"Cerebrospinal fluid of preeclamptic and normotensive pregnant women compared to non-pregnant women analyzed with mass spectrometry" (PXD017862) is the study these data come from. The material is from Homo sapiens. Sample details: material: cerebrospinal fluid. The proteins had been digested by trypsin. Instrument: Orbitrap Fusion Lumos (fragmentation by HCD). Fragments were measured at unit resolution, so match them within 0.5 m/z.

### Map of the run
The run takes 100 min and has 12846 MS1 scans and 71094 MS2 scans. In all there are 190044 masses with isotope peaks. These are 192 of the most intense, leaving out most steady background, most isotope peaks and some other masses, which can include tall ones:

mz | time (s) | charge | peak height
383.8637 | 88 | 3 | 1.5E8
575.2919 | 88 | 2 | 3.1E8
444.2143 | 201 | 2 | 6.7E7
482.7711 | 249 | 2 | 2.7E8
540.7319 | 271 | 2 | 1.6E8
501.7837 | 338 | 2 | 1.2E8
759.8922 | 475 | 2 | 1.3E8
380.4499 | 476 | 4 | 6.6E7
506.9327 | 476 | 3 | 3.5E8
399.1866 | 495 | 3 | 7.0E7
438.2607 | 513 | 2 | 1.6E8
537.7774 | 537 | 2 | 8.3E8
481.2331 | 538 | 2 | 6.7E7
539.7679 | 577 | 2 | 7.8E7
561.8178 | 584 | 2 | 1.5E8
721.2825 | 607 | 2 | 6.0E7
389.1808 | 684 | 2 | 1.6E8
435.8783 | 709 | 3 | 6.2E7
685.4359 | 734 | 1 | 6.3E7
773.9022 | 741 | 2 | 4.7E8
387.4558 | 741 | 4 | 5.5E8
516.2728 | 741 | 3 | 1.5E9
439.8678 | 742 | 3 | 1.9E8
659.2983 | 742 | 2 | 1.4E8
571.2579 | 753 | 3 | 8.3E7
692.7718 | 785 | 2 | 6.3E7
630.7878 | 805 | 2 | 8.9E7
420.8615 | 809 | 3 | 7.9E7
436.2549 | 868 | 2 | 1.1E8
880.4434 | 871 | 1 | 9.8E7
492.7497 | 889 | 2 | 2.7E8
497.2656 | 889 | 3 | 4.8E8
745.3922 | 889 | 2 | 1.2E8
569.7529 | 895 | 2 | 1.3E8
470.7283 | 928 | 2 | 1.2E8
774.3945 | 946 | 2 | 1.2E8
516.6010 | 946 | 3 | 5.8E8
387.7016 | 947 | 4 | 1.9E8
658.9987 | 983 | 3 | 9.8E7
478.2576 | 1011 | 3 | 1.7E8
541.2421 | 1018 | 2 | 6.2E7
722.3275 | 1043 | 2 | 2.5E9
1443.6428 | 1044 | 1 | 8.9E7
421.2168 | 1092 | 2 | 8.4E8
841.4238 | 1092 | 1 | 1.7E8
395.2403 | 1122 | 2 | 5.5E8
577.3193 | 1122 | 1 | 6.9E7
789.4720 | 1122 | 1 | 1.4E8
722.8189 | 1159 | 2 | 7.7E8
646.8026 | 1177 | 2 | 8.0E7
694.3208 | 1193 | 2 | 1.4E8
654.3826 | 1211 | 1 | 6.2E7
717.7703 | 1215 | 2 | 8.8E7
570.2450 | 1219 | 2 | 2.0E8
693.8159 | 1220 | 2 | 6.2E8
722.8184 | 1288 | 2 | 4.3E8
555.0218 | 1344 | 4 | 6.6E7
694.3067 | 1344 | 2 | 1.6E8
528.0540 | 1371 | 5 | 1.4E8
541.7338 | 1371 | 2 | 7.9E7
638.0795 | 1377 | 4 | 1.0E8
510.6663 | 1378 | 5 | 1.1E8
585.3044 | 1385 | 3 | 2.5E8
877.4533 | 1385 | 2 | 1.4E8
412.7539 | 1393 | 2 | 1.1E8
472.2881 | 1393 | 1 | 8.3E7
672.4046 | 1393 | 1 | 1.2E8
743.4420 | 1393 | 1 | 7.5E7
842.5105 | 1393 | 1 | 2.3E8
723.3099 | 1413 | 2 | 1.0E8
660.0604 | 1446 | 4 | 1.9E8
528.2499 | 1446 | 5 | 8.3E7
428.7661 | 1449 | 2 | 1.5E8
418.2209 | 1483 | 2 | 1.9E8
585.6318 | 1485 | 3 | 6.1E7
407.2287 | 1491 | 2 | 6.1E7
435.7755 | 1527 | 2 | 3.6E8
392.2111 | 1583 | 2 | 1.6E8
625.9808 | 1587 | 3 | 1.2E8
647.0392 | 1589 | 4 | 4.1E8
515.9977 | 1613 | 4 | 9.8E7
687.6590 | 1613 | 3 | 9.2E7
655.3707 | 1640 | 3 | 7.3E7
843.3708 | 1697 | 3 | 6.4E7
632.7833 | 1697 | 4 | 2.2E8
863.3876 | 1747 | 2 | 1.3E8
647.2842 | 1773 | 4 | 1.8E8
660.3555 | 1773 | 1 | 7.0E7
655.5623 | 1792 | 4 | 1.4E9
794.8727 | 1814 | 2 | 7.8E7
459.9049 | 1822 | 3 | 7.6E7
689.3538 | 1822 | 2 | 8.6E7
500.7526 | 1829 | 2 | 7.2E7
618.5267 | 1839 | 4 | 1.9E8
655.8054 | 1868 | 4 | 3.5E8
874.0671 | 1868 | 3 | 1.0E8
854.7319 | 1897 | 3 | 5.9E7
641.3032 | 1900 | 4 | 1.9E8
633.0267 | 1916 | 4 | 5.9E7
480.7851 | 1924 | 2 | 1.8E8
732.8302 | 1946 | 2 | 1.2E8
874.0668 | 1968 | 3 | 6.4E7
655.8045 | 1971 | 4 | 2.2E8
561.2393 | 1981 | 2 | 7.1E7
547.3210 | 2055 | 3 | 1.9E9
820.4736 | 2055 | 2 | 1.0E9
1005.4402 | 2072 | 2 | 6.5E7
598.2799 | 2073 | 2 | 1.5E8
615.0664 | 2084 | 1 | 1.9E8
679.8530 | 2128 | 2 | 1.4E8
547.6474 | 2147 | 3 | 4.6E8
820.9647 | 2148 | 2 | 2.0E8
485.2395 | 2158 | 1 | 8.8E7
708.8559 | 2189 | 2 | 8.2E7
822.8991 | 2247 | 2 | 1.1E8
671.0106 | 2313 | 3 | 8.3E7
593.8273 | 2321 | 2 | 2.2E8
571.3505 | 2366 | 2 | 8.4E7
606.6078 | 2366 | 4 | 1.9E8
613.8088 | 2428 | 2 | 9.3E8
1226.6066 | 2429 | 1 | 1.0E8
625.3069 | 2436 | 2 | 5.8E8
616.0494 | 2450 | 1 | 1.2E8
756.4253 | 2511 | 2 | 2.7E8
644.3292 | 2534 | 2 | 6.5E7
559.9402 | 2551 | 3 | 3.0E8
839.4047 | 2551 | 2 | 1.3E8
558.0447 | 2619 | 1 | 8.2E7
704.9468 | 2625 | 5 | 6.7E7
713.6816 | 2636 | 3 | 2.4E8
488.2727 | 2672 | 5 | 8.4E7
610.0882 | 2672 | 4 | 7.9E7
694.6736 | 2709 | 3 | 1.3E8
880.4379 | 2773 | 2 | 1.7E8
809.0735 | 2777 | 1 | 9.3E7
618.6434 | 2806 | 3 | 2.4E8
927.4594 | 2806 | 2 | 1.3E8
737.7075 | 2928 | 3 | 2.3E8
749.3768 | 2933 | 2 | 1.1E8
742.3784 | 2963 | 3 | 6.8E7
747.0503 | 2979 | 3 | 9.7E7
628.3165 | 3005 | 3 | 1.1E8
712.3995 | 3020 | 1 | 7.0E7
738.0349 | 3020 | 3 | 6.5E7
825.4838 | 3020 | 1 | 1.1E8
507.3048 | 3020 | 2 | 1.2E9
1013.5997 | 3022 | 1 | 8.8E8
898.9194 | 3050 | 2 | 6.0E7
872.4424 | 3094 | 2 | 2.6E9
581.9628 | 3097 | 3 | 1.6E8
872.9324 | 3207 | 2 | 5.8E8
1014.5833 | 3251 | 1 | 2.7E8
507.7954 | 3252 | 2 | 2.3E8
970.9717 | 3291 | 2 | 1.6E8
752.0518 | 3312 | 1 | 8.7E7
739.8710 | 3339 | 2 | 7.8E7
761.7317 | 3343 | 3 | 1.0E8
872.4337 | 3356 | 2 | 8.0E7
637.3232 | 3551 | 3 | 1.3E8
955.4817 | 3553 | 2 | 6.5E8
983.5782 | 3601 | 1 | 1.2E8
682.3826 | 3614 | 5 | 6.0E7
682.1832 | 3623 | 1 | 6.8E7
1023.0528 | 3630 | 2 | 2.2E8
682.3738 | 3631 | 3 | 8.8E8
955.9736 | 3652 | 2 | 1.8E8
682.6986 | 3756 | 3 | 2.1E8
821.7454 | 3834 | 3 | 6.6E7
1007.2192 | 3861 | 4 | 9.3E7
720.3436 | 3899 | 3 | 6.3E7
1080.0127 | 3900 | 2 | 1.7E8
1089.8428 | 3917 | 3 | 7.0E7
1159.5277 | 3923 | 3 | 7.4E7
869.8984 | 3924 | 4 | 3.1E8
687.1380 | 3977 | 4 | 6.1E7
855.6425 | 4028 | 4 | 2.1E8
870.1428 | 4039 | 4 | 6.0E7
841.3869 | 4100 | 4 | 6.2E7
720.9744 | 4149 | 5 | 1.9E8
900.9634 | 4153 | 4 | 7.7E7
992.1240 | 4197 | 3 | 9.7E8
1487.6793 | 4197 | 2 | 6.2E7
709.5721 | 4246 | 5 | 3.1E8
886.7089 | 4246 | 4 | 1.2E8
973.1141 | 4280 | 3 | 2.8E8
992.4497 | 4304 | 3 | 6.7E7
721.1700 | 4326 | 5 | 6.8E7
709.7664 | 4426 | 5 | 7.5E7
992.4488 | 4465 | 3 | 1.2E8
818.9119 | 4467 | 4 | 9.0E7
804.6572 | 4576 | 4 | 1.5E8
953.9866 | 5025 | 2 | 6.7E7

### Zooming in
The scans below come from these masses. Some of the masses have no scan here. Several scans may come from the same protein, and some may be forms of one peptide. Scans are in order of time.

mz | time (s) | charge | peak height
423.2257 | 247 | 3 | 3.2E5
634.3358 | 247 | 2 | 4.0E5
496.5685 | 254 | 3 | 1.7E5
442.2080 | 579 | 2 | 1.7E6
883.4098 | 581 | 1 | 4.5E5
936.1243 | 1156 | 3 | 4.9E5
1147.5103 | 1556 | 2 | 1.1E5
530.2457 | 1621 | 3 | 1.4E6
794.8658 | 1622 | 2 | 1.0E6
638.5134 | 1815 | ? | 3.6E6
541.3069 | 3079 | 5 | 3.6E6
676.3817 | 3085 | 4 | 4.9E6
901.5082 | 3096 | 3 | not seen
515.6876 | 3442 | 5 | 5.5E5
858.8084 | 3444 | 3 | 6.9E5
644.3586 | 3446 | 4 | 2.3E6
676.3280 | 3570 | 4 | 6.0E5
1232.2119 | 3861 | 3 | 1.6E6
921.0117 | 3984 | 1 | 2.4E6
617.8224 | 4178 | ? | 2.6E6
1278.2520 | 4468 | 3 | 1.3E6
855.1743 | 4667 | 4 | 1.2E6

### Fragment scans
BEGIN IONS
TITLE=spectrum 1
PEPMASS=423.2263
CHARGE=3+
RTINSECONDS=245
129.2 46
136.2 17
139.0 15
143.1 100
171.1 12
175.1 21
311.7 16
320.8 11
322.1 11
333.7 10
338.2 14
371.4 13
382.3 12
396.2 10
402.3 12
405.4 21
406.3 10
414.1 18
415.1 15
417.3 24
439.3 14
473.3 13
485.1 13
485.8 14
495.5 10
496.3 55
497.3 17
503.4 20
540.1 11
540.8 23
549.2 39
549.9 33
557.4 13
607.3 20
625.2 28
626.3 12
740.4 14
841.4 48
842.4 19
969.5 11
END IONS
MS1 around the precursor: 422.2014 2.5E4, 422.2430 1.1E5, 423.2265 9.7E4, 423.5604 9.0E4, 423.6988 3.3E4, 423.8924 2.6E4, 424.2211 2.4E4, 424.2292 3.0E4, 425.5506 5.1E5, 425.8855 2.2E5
Rank 1: GIKKTDEGTYR (prob. 99%)
Interpreted peaks:
a2	143.1
y4	496.3
y7	841.4
y9^2	549.2
y5	625.2
prec-H2O^3	417.3
y1	175.1
y5-H2O	607.3
y7+i	842.4
y4+i	497.3
Imm-Y	136.2
y6	740.4
y2	338.2
y3	439.3
y8^2	485.1
b2	171.1
y5+i	626.3
y8	969.5
b6^2	322.1

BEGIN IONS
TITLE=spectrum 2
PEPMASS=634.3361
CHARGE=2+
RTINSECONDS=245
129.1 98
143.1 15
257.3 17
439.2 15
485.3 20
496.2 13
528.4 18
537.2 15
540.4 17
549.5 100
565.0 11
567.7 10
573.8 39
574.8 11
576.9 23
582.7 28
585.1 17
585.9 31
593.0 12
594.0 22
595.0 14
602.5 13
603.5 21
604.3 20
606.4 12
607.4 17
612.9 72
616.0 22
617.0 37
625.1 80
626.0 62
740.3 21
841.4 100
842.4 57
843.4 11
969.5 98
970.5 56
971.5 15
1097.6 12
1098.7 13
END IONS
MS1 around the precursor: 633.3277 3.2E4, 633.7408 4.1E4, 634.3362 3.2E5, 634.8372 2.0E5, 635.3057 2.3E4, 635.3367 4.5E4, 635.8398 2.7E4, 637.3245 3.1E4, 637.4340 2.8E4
The same neutral mass as scan 1, at another charge and at about the same time. The peaks in common include scan 1's y3, y4, y6, y7, y8, y8^2 and y9^2.
Rank 1: GIKKTDEGTYR (prob. 99%)
Interpreted peaks:
y7	841.4
y9^2	549.5
y8	969.5
y7+i	842.4
y8+i	970.5
y6	740.3
y8^2	485.3
b5	528.4
y5-H2O	607.4
y9-H2O^2	540.4
a2	143.1
y3	439.2
y4	496.2
y9	1097.6

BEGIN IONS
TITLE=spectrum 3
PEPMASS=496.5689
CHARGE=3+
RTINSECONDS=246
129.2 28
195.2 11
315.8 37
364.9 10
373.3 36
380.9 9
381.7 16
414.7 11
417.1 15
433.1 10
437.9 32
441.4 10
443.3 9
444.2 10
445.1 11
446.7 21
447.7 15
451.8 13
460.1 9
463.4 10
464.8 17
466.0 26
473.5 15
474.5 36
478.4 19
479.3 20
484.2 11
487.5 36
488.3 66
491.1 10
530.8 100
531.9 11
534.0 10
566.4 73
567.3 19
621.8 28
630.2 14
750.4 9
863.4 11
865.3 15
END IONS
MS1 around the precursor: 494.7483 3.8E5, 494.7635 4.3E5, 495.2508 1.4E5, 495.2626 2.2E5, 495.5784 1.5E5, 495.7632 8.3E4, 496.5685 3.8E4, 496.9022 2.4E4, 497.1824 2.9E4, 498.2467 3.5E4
Rank 1: GGNQASVEN(+0.98)GNAGRR (prob. 80%); GGNQASVENGN(+0.98)AGRR (prob. 5%)
Interpreted peaks (best match):
y10^2	530.8
y11^2	566.4
y6^2	315.8
y7^2	373.3
y9^2	487.5
y8^2	437.9
y9-H2O^2	478.4
y6 or y12^2	630.2

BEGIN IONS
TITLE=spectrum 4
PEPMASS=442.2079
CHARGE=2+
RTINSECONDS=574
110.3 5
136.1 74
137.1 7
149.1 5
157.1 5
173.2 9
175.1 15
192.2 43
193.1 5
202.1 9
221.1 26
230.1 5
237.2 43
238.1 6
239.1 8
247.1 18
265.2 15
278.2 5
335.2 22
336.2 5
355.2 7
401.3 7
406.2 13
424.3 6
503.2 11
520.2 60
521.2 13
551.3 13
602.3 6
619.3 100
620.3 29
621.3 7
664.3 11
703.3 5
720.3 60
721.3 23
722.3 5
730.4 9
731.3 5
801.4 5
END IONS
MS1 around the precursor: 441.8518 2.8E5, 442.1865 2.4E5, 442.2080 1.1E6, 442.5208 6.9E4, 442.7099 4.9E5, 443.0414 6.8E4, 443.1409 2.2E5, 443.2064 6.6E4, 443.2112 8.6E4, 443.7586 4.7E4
Rank 1: YTVNQCR (prob. 99%)
Interpreted peaks:
y5	619.3
y6	720.3
y4	520.2
a2	237.2
y5+i	620.3
y6+i	721.3
b2-H2O	247.1
b2	265.2
y1	175.1
y4+i	521.2
y3	406.2
y4-NH3	503.2
y5-NH3	602.3
y6-NH3	703.3
y1-H2O	157.1
y2	278.2

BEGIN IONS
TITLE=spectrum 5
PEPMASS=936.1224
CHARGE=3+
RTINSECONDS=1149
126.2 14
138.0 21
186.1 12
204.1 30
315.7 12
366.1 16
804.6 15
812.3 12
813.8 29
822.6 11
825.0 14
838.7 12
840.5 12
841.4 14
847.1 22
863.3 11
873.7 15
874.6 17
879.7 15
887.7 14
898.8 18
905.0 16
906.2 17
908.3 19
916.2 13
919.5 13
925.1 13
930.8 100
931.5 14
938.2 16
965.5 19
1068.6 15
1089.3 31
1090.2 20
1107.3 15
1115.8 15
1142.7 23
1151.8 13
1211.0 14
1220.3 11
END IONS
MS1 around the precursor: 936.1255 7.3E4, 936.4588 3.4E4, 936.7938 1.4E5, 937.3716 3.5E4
Rank 1: AVVVHAGEDDLGRGGNQASVEN(+0.98)GNAGRR (prob. 40%); AVVVHAGEDDLGRGGNQ(+0.98)ASVENGNAGRR (prob. 5%); anything else (prob. 55%)
Interpreted peaks (best match):
b22^2	1089.3
y19^2 or a10	965.5
y26^3	879.7
y22^2	1115.8
y6^2	315.7
b17^2	838.7
y16^2	822.6

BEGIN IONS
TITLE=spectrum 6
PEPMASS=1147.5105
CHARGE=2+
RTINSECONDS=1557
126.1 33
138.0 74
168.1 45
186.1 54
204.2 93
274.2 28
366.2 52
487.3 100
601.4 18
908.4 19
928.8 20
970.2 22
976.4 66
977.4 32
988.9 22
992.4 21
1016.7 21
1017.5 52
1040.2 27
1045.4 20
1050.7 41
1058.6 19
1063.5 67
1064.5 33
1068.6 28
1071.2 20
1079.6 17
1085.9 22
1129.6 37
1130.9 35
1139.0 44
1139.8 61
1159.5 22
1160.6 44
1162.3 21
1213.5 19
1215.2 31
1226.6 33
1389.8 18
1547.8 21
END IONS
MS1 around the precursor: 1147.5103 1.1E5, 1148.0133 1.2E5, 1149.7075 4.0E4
Rank 1: FNKNNEGTYYSPNYN(+0.98)PQSR (prob. 45%); FNKNNEGTYYSPN(+0.98)YNPQSR (prob. 35%); anything else (prob. 20%)
Interpreted peaks (best match):
y4	487.3
y9	1063.5
y8	976.4
prec-H2O^2	1139.0
y10	1226.6
y9+i	1064.5
y8+i	977.4
b9	1068.6
y13	1547.8
y9-H2O	1045.4
b10-H2O	1213.5
y11	1389.8
b5-NH3	601.4

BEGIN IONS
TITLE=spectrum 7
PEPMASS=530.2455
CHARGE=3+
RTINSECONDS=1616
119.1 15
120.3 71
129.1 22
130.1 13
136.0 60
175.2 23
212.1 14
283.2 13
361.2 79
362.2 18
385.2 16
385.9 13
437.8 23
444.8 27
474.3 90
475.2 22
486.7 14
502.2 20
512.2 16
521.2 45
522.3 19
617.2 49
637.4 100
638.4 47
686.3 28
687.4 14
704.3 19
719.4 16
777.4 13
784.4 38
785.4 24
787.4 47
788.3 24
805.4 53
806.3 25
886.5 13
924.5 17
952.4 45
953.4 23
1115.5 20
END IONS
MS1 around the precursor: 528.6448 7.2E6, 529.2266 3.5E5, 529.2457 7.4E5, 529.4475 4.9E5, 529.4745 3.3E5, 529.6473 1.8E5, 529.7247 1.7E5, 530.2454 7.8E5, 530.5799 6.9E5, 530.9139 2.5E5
Rank 1: RQ(+0.98)SEDSTFYLGER (prob. 95%)
Interpreted peaks:
y5	637.4
y4	474.3
y3	361.2
Imm-F	120.3
Imm-Y	136.0
b7	805.4
b5	617.2
b7-H2O	787.4
y5+i	638.4
b8	952.4
y6	784.4
b7+i	806.3
b7-H2O+i	788.3
y6+i	785.4
b8+i	953.4
y1	175.2
y4+i	475.2
a1	129.1
b4	502.2
b9	1115.5
b6	704.3
y3+i	362.2
y8^2	486.7

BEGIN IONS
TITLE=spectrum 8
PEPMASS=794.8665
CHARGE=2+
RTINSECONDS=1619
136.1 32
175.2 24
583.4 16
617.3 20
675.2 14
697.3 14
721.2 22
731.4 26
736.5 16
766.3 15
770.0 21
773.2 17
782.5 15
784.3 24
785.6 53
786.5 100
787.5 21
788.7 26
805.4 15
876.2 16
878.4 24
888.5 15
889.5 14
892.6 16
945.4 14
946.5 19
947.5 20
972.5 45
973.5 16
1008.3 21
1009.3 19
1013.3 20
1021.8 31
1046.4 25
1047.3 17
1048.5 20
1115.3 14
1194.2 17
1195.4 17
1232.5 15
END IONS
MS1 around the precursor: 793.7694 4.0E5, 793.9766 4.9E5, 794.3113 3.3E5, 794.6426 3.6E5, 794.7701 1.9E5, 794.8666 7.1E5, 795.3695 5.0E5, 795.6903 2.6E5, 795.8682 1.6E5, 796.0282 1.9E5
Rank 1: RQ(+0.98)SEDSTFYLGER (prob. 45%); anything else (prob. 55%)
Interpreted peaks:
prec-H2O^2	785.6
y8	972.5
Imm-Y	136.1
y1	175.2
y6	784.3
b5	617.3
y8+i	973.5
b7	805.4
y6-H2O	766.3
b9	1115.3

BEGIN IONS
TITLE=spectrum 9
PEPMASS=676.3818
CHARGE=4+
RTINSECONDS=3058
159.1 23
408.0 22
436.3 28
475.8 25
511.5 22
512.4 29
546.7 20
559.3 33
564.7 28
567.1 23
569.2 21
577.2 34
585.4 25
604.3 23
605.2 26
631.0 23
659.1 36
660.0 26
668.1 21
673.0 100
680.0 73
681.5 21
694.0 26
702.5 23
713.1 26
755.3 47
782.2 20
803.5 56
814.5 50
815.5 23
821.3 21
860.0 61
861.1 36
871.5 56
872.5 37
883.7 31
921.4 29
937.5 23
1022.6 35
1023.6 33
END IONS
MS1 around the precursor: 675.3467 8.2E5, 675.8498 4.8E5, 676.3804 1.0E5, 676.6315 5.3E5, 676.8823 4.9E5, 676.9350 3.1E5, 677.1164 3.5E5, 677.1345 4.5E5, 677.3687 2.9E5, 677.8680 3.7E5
Rank 1: IYHSHIDAPKDIASGLIGPLIICKK (prob. 90%)
Interpreted peaks:
b16^2	860.0
b15^2	803.5
y8	871.5
y7	814.5
y8+i	872.5
y17^2	883.7
y8^2	436.3
b8	937.5
y7+i	815.5
y5	604.3
y7^2	408.0

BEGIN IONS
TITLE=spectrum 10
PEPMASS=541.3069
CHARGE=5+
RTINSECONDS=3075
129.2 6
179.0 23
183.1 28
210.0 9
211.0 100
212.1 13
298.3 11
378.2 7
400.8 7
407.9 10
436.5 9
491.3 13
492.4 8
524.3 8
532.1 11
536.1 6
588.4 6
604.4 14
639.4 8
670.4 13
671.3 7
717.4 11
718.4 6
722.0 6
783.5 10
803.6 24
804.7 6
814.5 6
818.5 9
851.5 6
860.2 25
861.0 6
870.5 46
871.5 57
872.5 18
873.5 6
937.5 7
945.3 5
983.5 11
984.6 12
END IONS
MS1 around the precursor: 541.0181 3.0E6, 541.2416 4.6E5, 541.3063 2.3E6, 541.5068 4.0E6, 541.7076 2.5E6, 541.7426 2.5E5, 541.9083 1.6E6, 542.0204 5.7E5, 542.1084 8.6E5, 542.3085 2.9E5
Same neutral mass as scan 9, at another charge and at about the same time. Recurring here: that scan's b8, b15^2, b16^2, y5, y7, y7^2, y8 and y8^2.
Rank 1: IYHSHIDAPKDIASGLIGPLIICKK (prob. 90%)
Interpreted peaks:
y8	871.5
b16^2	860.2
b15^2	803.6
y8+i	872.5
y5	604.4
y4	491.3
y9	984.6
y6	717.4
y7^2	407.9
y8^2	436.5
b11^2	639.4
y3	378.2
b8	937.5
y7	814.5
y6+i	718.4
b18^2	945.3

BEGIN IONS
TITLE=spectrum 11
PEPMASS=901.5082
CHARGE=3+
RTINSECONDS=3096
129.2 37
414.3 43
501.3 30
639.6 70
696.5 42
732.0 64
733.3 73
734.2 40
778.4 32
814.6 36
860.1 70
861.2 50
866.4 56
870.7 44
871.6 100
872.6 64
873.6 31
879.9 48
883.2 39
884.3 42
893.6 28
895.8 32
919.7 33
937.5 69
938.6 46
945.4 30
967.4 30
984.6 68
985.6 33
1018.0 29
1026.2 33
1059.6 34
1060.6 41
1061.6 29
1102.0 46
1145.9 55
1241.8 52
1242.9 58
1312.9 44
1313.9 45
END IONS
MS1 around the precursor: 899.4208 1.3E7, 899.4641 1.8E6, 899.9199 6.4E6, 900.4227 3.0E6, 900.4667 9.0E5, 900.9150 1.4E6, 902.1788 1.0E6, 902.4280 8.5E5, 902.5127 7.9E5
The same neutral mass as scan 10, in a different charge state and at about the same time. The peaks in common include scan 10's b8, b11^2, b16^2, b18^2, y7, y8 and y9.
Rank 1: IYHSHIDAPKDIASGLIGPLIICKK (prob. 90%)
Interpreted peaks:
y8	871.6
b16^2	860.1
b11^2	639.6
b8	937.5
y9	984.6
y8+i	872.6
b7	866.4
y12	1241.8
b8+i	938.6
y21^2	1102.0
y13+i	1313.9
y13	1312.9
b3	414.3
y1-H2O	129.2
y7	814.6
y9+i	985.6
prec-H2O^3	895.8
b18^2	945.4
b4	501.3

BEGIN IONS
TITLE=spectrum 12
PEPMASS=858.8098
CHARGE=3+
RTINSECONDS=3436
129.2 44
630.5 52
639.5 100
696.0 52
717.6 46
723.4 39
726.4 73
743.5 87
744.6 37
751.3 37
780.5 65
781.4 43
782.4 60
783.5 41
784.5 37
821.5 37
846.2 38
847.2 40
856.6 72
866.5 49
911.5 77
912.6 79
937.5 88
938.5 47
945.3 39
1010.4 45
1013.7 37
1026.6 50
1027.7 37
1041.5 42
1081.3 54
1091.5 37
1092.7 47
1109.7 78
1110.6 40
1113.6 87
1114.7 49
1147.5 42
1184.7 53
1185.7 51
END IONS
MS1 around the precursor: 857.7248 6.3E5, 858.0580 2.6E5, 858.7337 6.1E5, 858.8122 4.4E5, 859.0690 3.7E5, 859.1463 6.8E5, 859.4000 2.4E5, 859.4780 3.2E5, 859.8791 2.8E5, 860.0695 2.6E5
Against scan 10, this peptide measures about 128.09 Da lighter. Recurring here: that scan's b8, b11^2 and b18^2. Moved by the same mass: that scan's y8 to 743.5 (y7 here), y9 to 856.6 (y8 here).
Rank 1: IYHSHIDAPKDIASGLIGPLIICK (prob. 90%)
Interpreted peaks:
b11^2	639.5
b8	937.5
y7	743.5
y11	1113.6
y18^2	912.6
y8	856.6
y21^2	1081.3
y12	1184.7
b12^2	696.0
y10	1026.6
y11+i	1114.7
b7	866.5
b8+i	938.5
b18^2	945.3
y10+i	1027.7
y7+i	744.6

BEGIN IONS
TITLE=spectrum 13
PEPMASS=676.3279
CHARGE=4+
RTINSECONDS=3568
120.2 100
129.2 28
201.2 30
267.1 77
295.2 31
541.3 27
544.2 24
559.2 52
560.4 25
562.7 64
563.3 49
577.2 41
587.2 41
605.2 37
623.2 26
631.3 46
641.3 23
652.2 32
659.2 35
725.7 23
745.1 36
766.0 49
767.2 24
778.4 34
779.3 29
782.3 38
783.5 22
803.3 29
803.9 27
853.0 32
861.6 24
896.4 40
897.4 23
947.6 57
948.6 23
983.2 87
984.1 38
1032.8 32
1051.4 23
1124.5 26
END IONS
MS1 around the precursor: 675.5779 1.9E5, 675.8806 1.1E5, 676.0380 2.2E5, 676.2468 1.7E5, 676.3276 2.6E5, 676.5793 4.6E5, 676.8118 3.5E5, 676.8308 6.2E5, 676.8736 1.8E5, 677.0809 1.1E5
Rank 1: FFLCQVAGDAKDKDISWFSPNGEK (prob. 90%)
Interpreted peaks:
Imm-F	120.2
y18^2	983.2
a2	267.1
y17^2	947.6
y21^3	766.0
y6	631.3
y7	778.4
y19^2	1032.8
b2	295.2
y1-H2O	129.2
y5	544.2
y15^2	861.6
y9	1051.4

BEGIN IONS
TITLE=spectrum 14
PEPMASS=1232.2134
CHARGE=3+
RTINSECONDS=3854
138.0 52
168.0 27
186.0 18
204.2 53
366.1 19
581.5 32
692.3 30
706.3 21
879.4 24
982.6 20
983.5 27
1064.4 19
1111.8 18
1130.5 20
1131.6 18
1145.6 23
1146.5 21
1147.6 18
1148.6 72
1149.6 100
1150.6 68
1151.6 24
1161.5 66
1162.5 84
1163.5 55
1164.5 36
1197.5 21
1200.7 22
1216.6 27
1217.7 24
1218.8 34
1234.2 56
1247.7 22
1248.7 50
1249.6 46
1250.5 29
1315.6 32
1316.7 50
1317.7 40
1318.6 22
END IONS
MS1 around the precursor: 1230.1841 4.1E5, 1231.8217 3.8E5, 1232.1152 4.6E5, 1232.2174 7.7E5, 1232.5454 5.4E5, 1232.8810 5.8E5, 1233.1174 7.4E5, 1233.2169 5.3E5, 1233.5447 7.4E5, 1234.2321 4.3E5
Rank 1: ADDKVYPGEQYTYMLLATEEQSPGEGDGNC(+57.02)VTR isolated at M+1 (prob. 40%); ADDKVYPGEQYTYMLLATEEQ(+0.98)SPGEGDGNC(+57.02)VTR (prob. 10%); anything else (prob. 50%)
Interpreted peaks (best match):
y11	1161.5
y12	1248.7
y12+i	1249.6
b23^2	1315.6
y11^2	581.5
b6	692.3
y6	706.3
y10	1064.4

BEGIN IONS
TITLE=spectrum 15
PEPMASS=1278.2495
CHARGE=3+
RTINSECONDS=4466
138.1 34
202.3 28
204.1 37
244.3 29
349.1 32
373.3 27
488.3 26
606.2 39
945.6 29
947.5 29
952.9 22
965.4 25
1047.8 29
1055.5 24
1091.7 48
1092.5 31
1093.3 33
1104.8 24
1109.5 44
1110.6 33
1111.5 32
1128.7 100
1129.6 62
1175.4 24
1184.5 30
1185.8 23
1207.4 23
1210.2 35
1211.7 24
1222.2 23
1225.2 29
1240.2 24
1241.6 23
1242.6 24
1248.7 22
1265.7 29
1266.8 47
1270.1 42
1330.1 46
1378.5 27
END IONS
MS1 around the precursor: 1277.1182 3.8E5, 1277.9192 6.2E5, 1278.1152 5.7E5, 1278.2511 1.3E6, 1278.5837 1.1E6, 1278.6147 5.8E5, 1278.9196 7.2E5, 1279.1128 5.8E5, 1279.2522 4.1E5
Rank 1: SIQYTDAGEYIC(+57.02)TASNTIGQDSQSMYLEVQYAPK isolated at M+1 (prob. 55%); anything else (prob. 45%)
Interpreted peaks:
b10	1128.7
b10+i	1129.6
y5	606.2
y8	947.5
y2	244.3
b9	965.4
y22-H2O^2	1207.4
y10 or b11	1241.6

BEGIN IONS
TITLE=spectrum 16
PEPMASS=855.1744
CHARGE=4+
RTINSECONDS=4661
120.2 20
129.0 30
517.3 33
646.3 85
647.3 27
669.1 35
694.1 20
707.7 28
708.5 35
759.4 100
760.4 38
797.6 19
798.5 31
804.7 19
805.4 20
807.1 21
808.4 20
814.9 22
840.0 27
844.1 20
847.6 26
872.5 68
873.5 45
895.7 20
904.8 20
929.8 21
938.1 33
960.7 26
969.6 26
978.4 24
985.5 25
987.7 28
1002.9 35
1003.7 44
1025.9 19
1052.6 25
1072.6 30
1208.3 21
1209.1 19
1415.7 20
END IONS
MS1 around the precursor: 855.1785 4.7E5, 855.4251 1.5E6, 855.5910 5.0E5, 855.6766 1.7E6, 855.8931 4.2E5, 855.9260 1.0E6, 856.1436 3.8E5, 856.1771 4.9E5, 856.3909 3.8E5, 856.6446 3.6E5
Rank 1: Q(+0.98)KDVDKEFYLFPTVFDENESLLLEDNIR (prob. 45%); QKDVDKEFYLFPTVFDEN(+0.98)ESLLLEDNIR (prob. 10%); QKDVDKEFYLFPTVFDENESLLLEDNIR isolated at M+1 (prob. 5%); anything else (prob. 40%)
Interpreted peaks (best match):
y6	759.4
y5	646.3
y7	872.5
y7+i	873.5
y6+i	760.4
y17^2	1002.9
y4	517.3
y9	1072.6
b16^2	987.7
y5+i	647.3
b14-H2O^2	847.6
y8	985.5
b20-H2O^2	1208.3
b13^2	807.1
b15^2	929.8
Imm-F	120.2

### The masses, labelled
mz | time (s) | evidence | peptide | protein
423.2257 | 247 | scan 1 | GIKKTDEGTYR | NCAM1
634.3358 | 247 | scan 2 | GIKKTDEGTYR | NCAM1
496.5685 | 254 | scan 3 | GGNQASVEN(+0.98)GNAGRR (site uncertain) | SOD3
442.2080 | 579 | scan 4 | YTVNQCR | CP
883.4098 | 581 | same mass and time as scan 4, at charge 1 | YTVNQCR | CP
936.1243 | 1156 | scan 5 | AVVVHAGEDDLGRGGNQASVEN(+0.98)GNAGRR (only a guess) | SOD3, if the peptide is right
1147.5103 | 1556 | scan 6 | FNKNNEGTYYSPNYN(+0.98)PQSR (only a guess) | CP, if the peptide is right
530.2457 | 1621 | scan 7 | RQ(+0.98)SEDSTFYLGER | CP
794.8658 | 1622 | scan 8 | RQ(+0.98)SEDSTFYLGER (only a guess) | CP, if the peptide is right
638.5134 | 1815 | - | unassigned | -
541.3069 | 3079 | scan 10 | IYHSHIDAPKDIASGLIGPLIICKK | CP
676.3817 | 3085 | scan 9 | IYHSHIDAPKDIASGLIGPLIICKK | CP
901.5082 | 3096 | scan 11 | IYHSHIDAPKDIASGLIGPLIICKK | CP
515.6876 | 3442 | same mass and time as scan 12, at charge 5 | IYHSHIDAPKDIASGLIGPLIICK | CP
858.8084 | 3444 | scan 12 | IYHSHIDAPKDIASGLIGPLIICK | CP
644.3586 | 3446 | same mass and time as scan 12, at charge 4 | IYHSHIDAPKDIASGLIGPLIICK | CP
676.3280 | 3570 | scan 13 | FFLCQVAGDAKDKDISWFSPNGEK | NCAM1
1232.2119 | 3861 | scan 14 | ADDKVYPGEQYTYMLLATEEQSPGEGDGNC(+57.02)VTR isolated at M+1 (only a guess) | CP, if the peptide is right
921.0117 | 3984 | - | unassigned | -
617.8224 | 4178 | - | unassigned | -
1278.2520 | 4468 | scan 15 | SIQYTDAGEYIC(+57.02)TASNTIGQDSQSMYLEVQYAPK isolated at M+1 (uncertain) | NCAM1, if the peptide is right
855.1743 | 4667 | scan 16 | Q(+0.98)KDVDKEFYLFPTVFDENESLLLEDNIR (only a guess) | CP, if the peptide is right

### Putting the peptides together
- Scans 1, 2 and 13: 2 peptides of Neural cell adhesion molecule 1 (NCAM1, P13591). These scans cover residues 38-61 and 178-188 of its 858 residues. Scan 15 may belong here too.
- Scans 4, 7, 9, 10, 11 and 12: 4 peptides of Ceruloplasmin (CP, P00450). These scans cover residues 178-202 and 713-732 of its 1065 residues. Scans 6, 8, 14 and 16 may belong here too.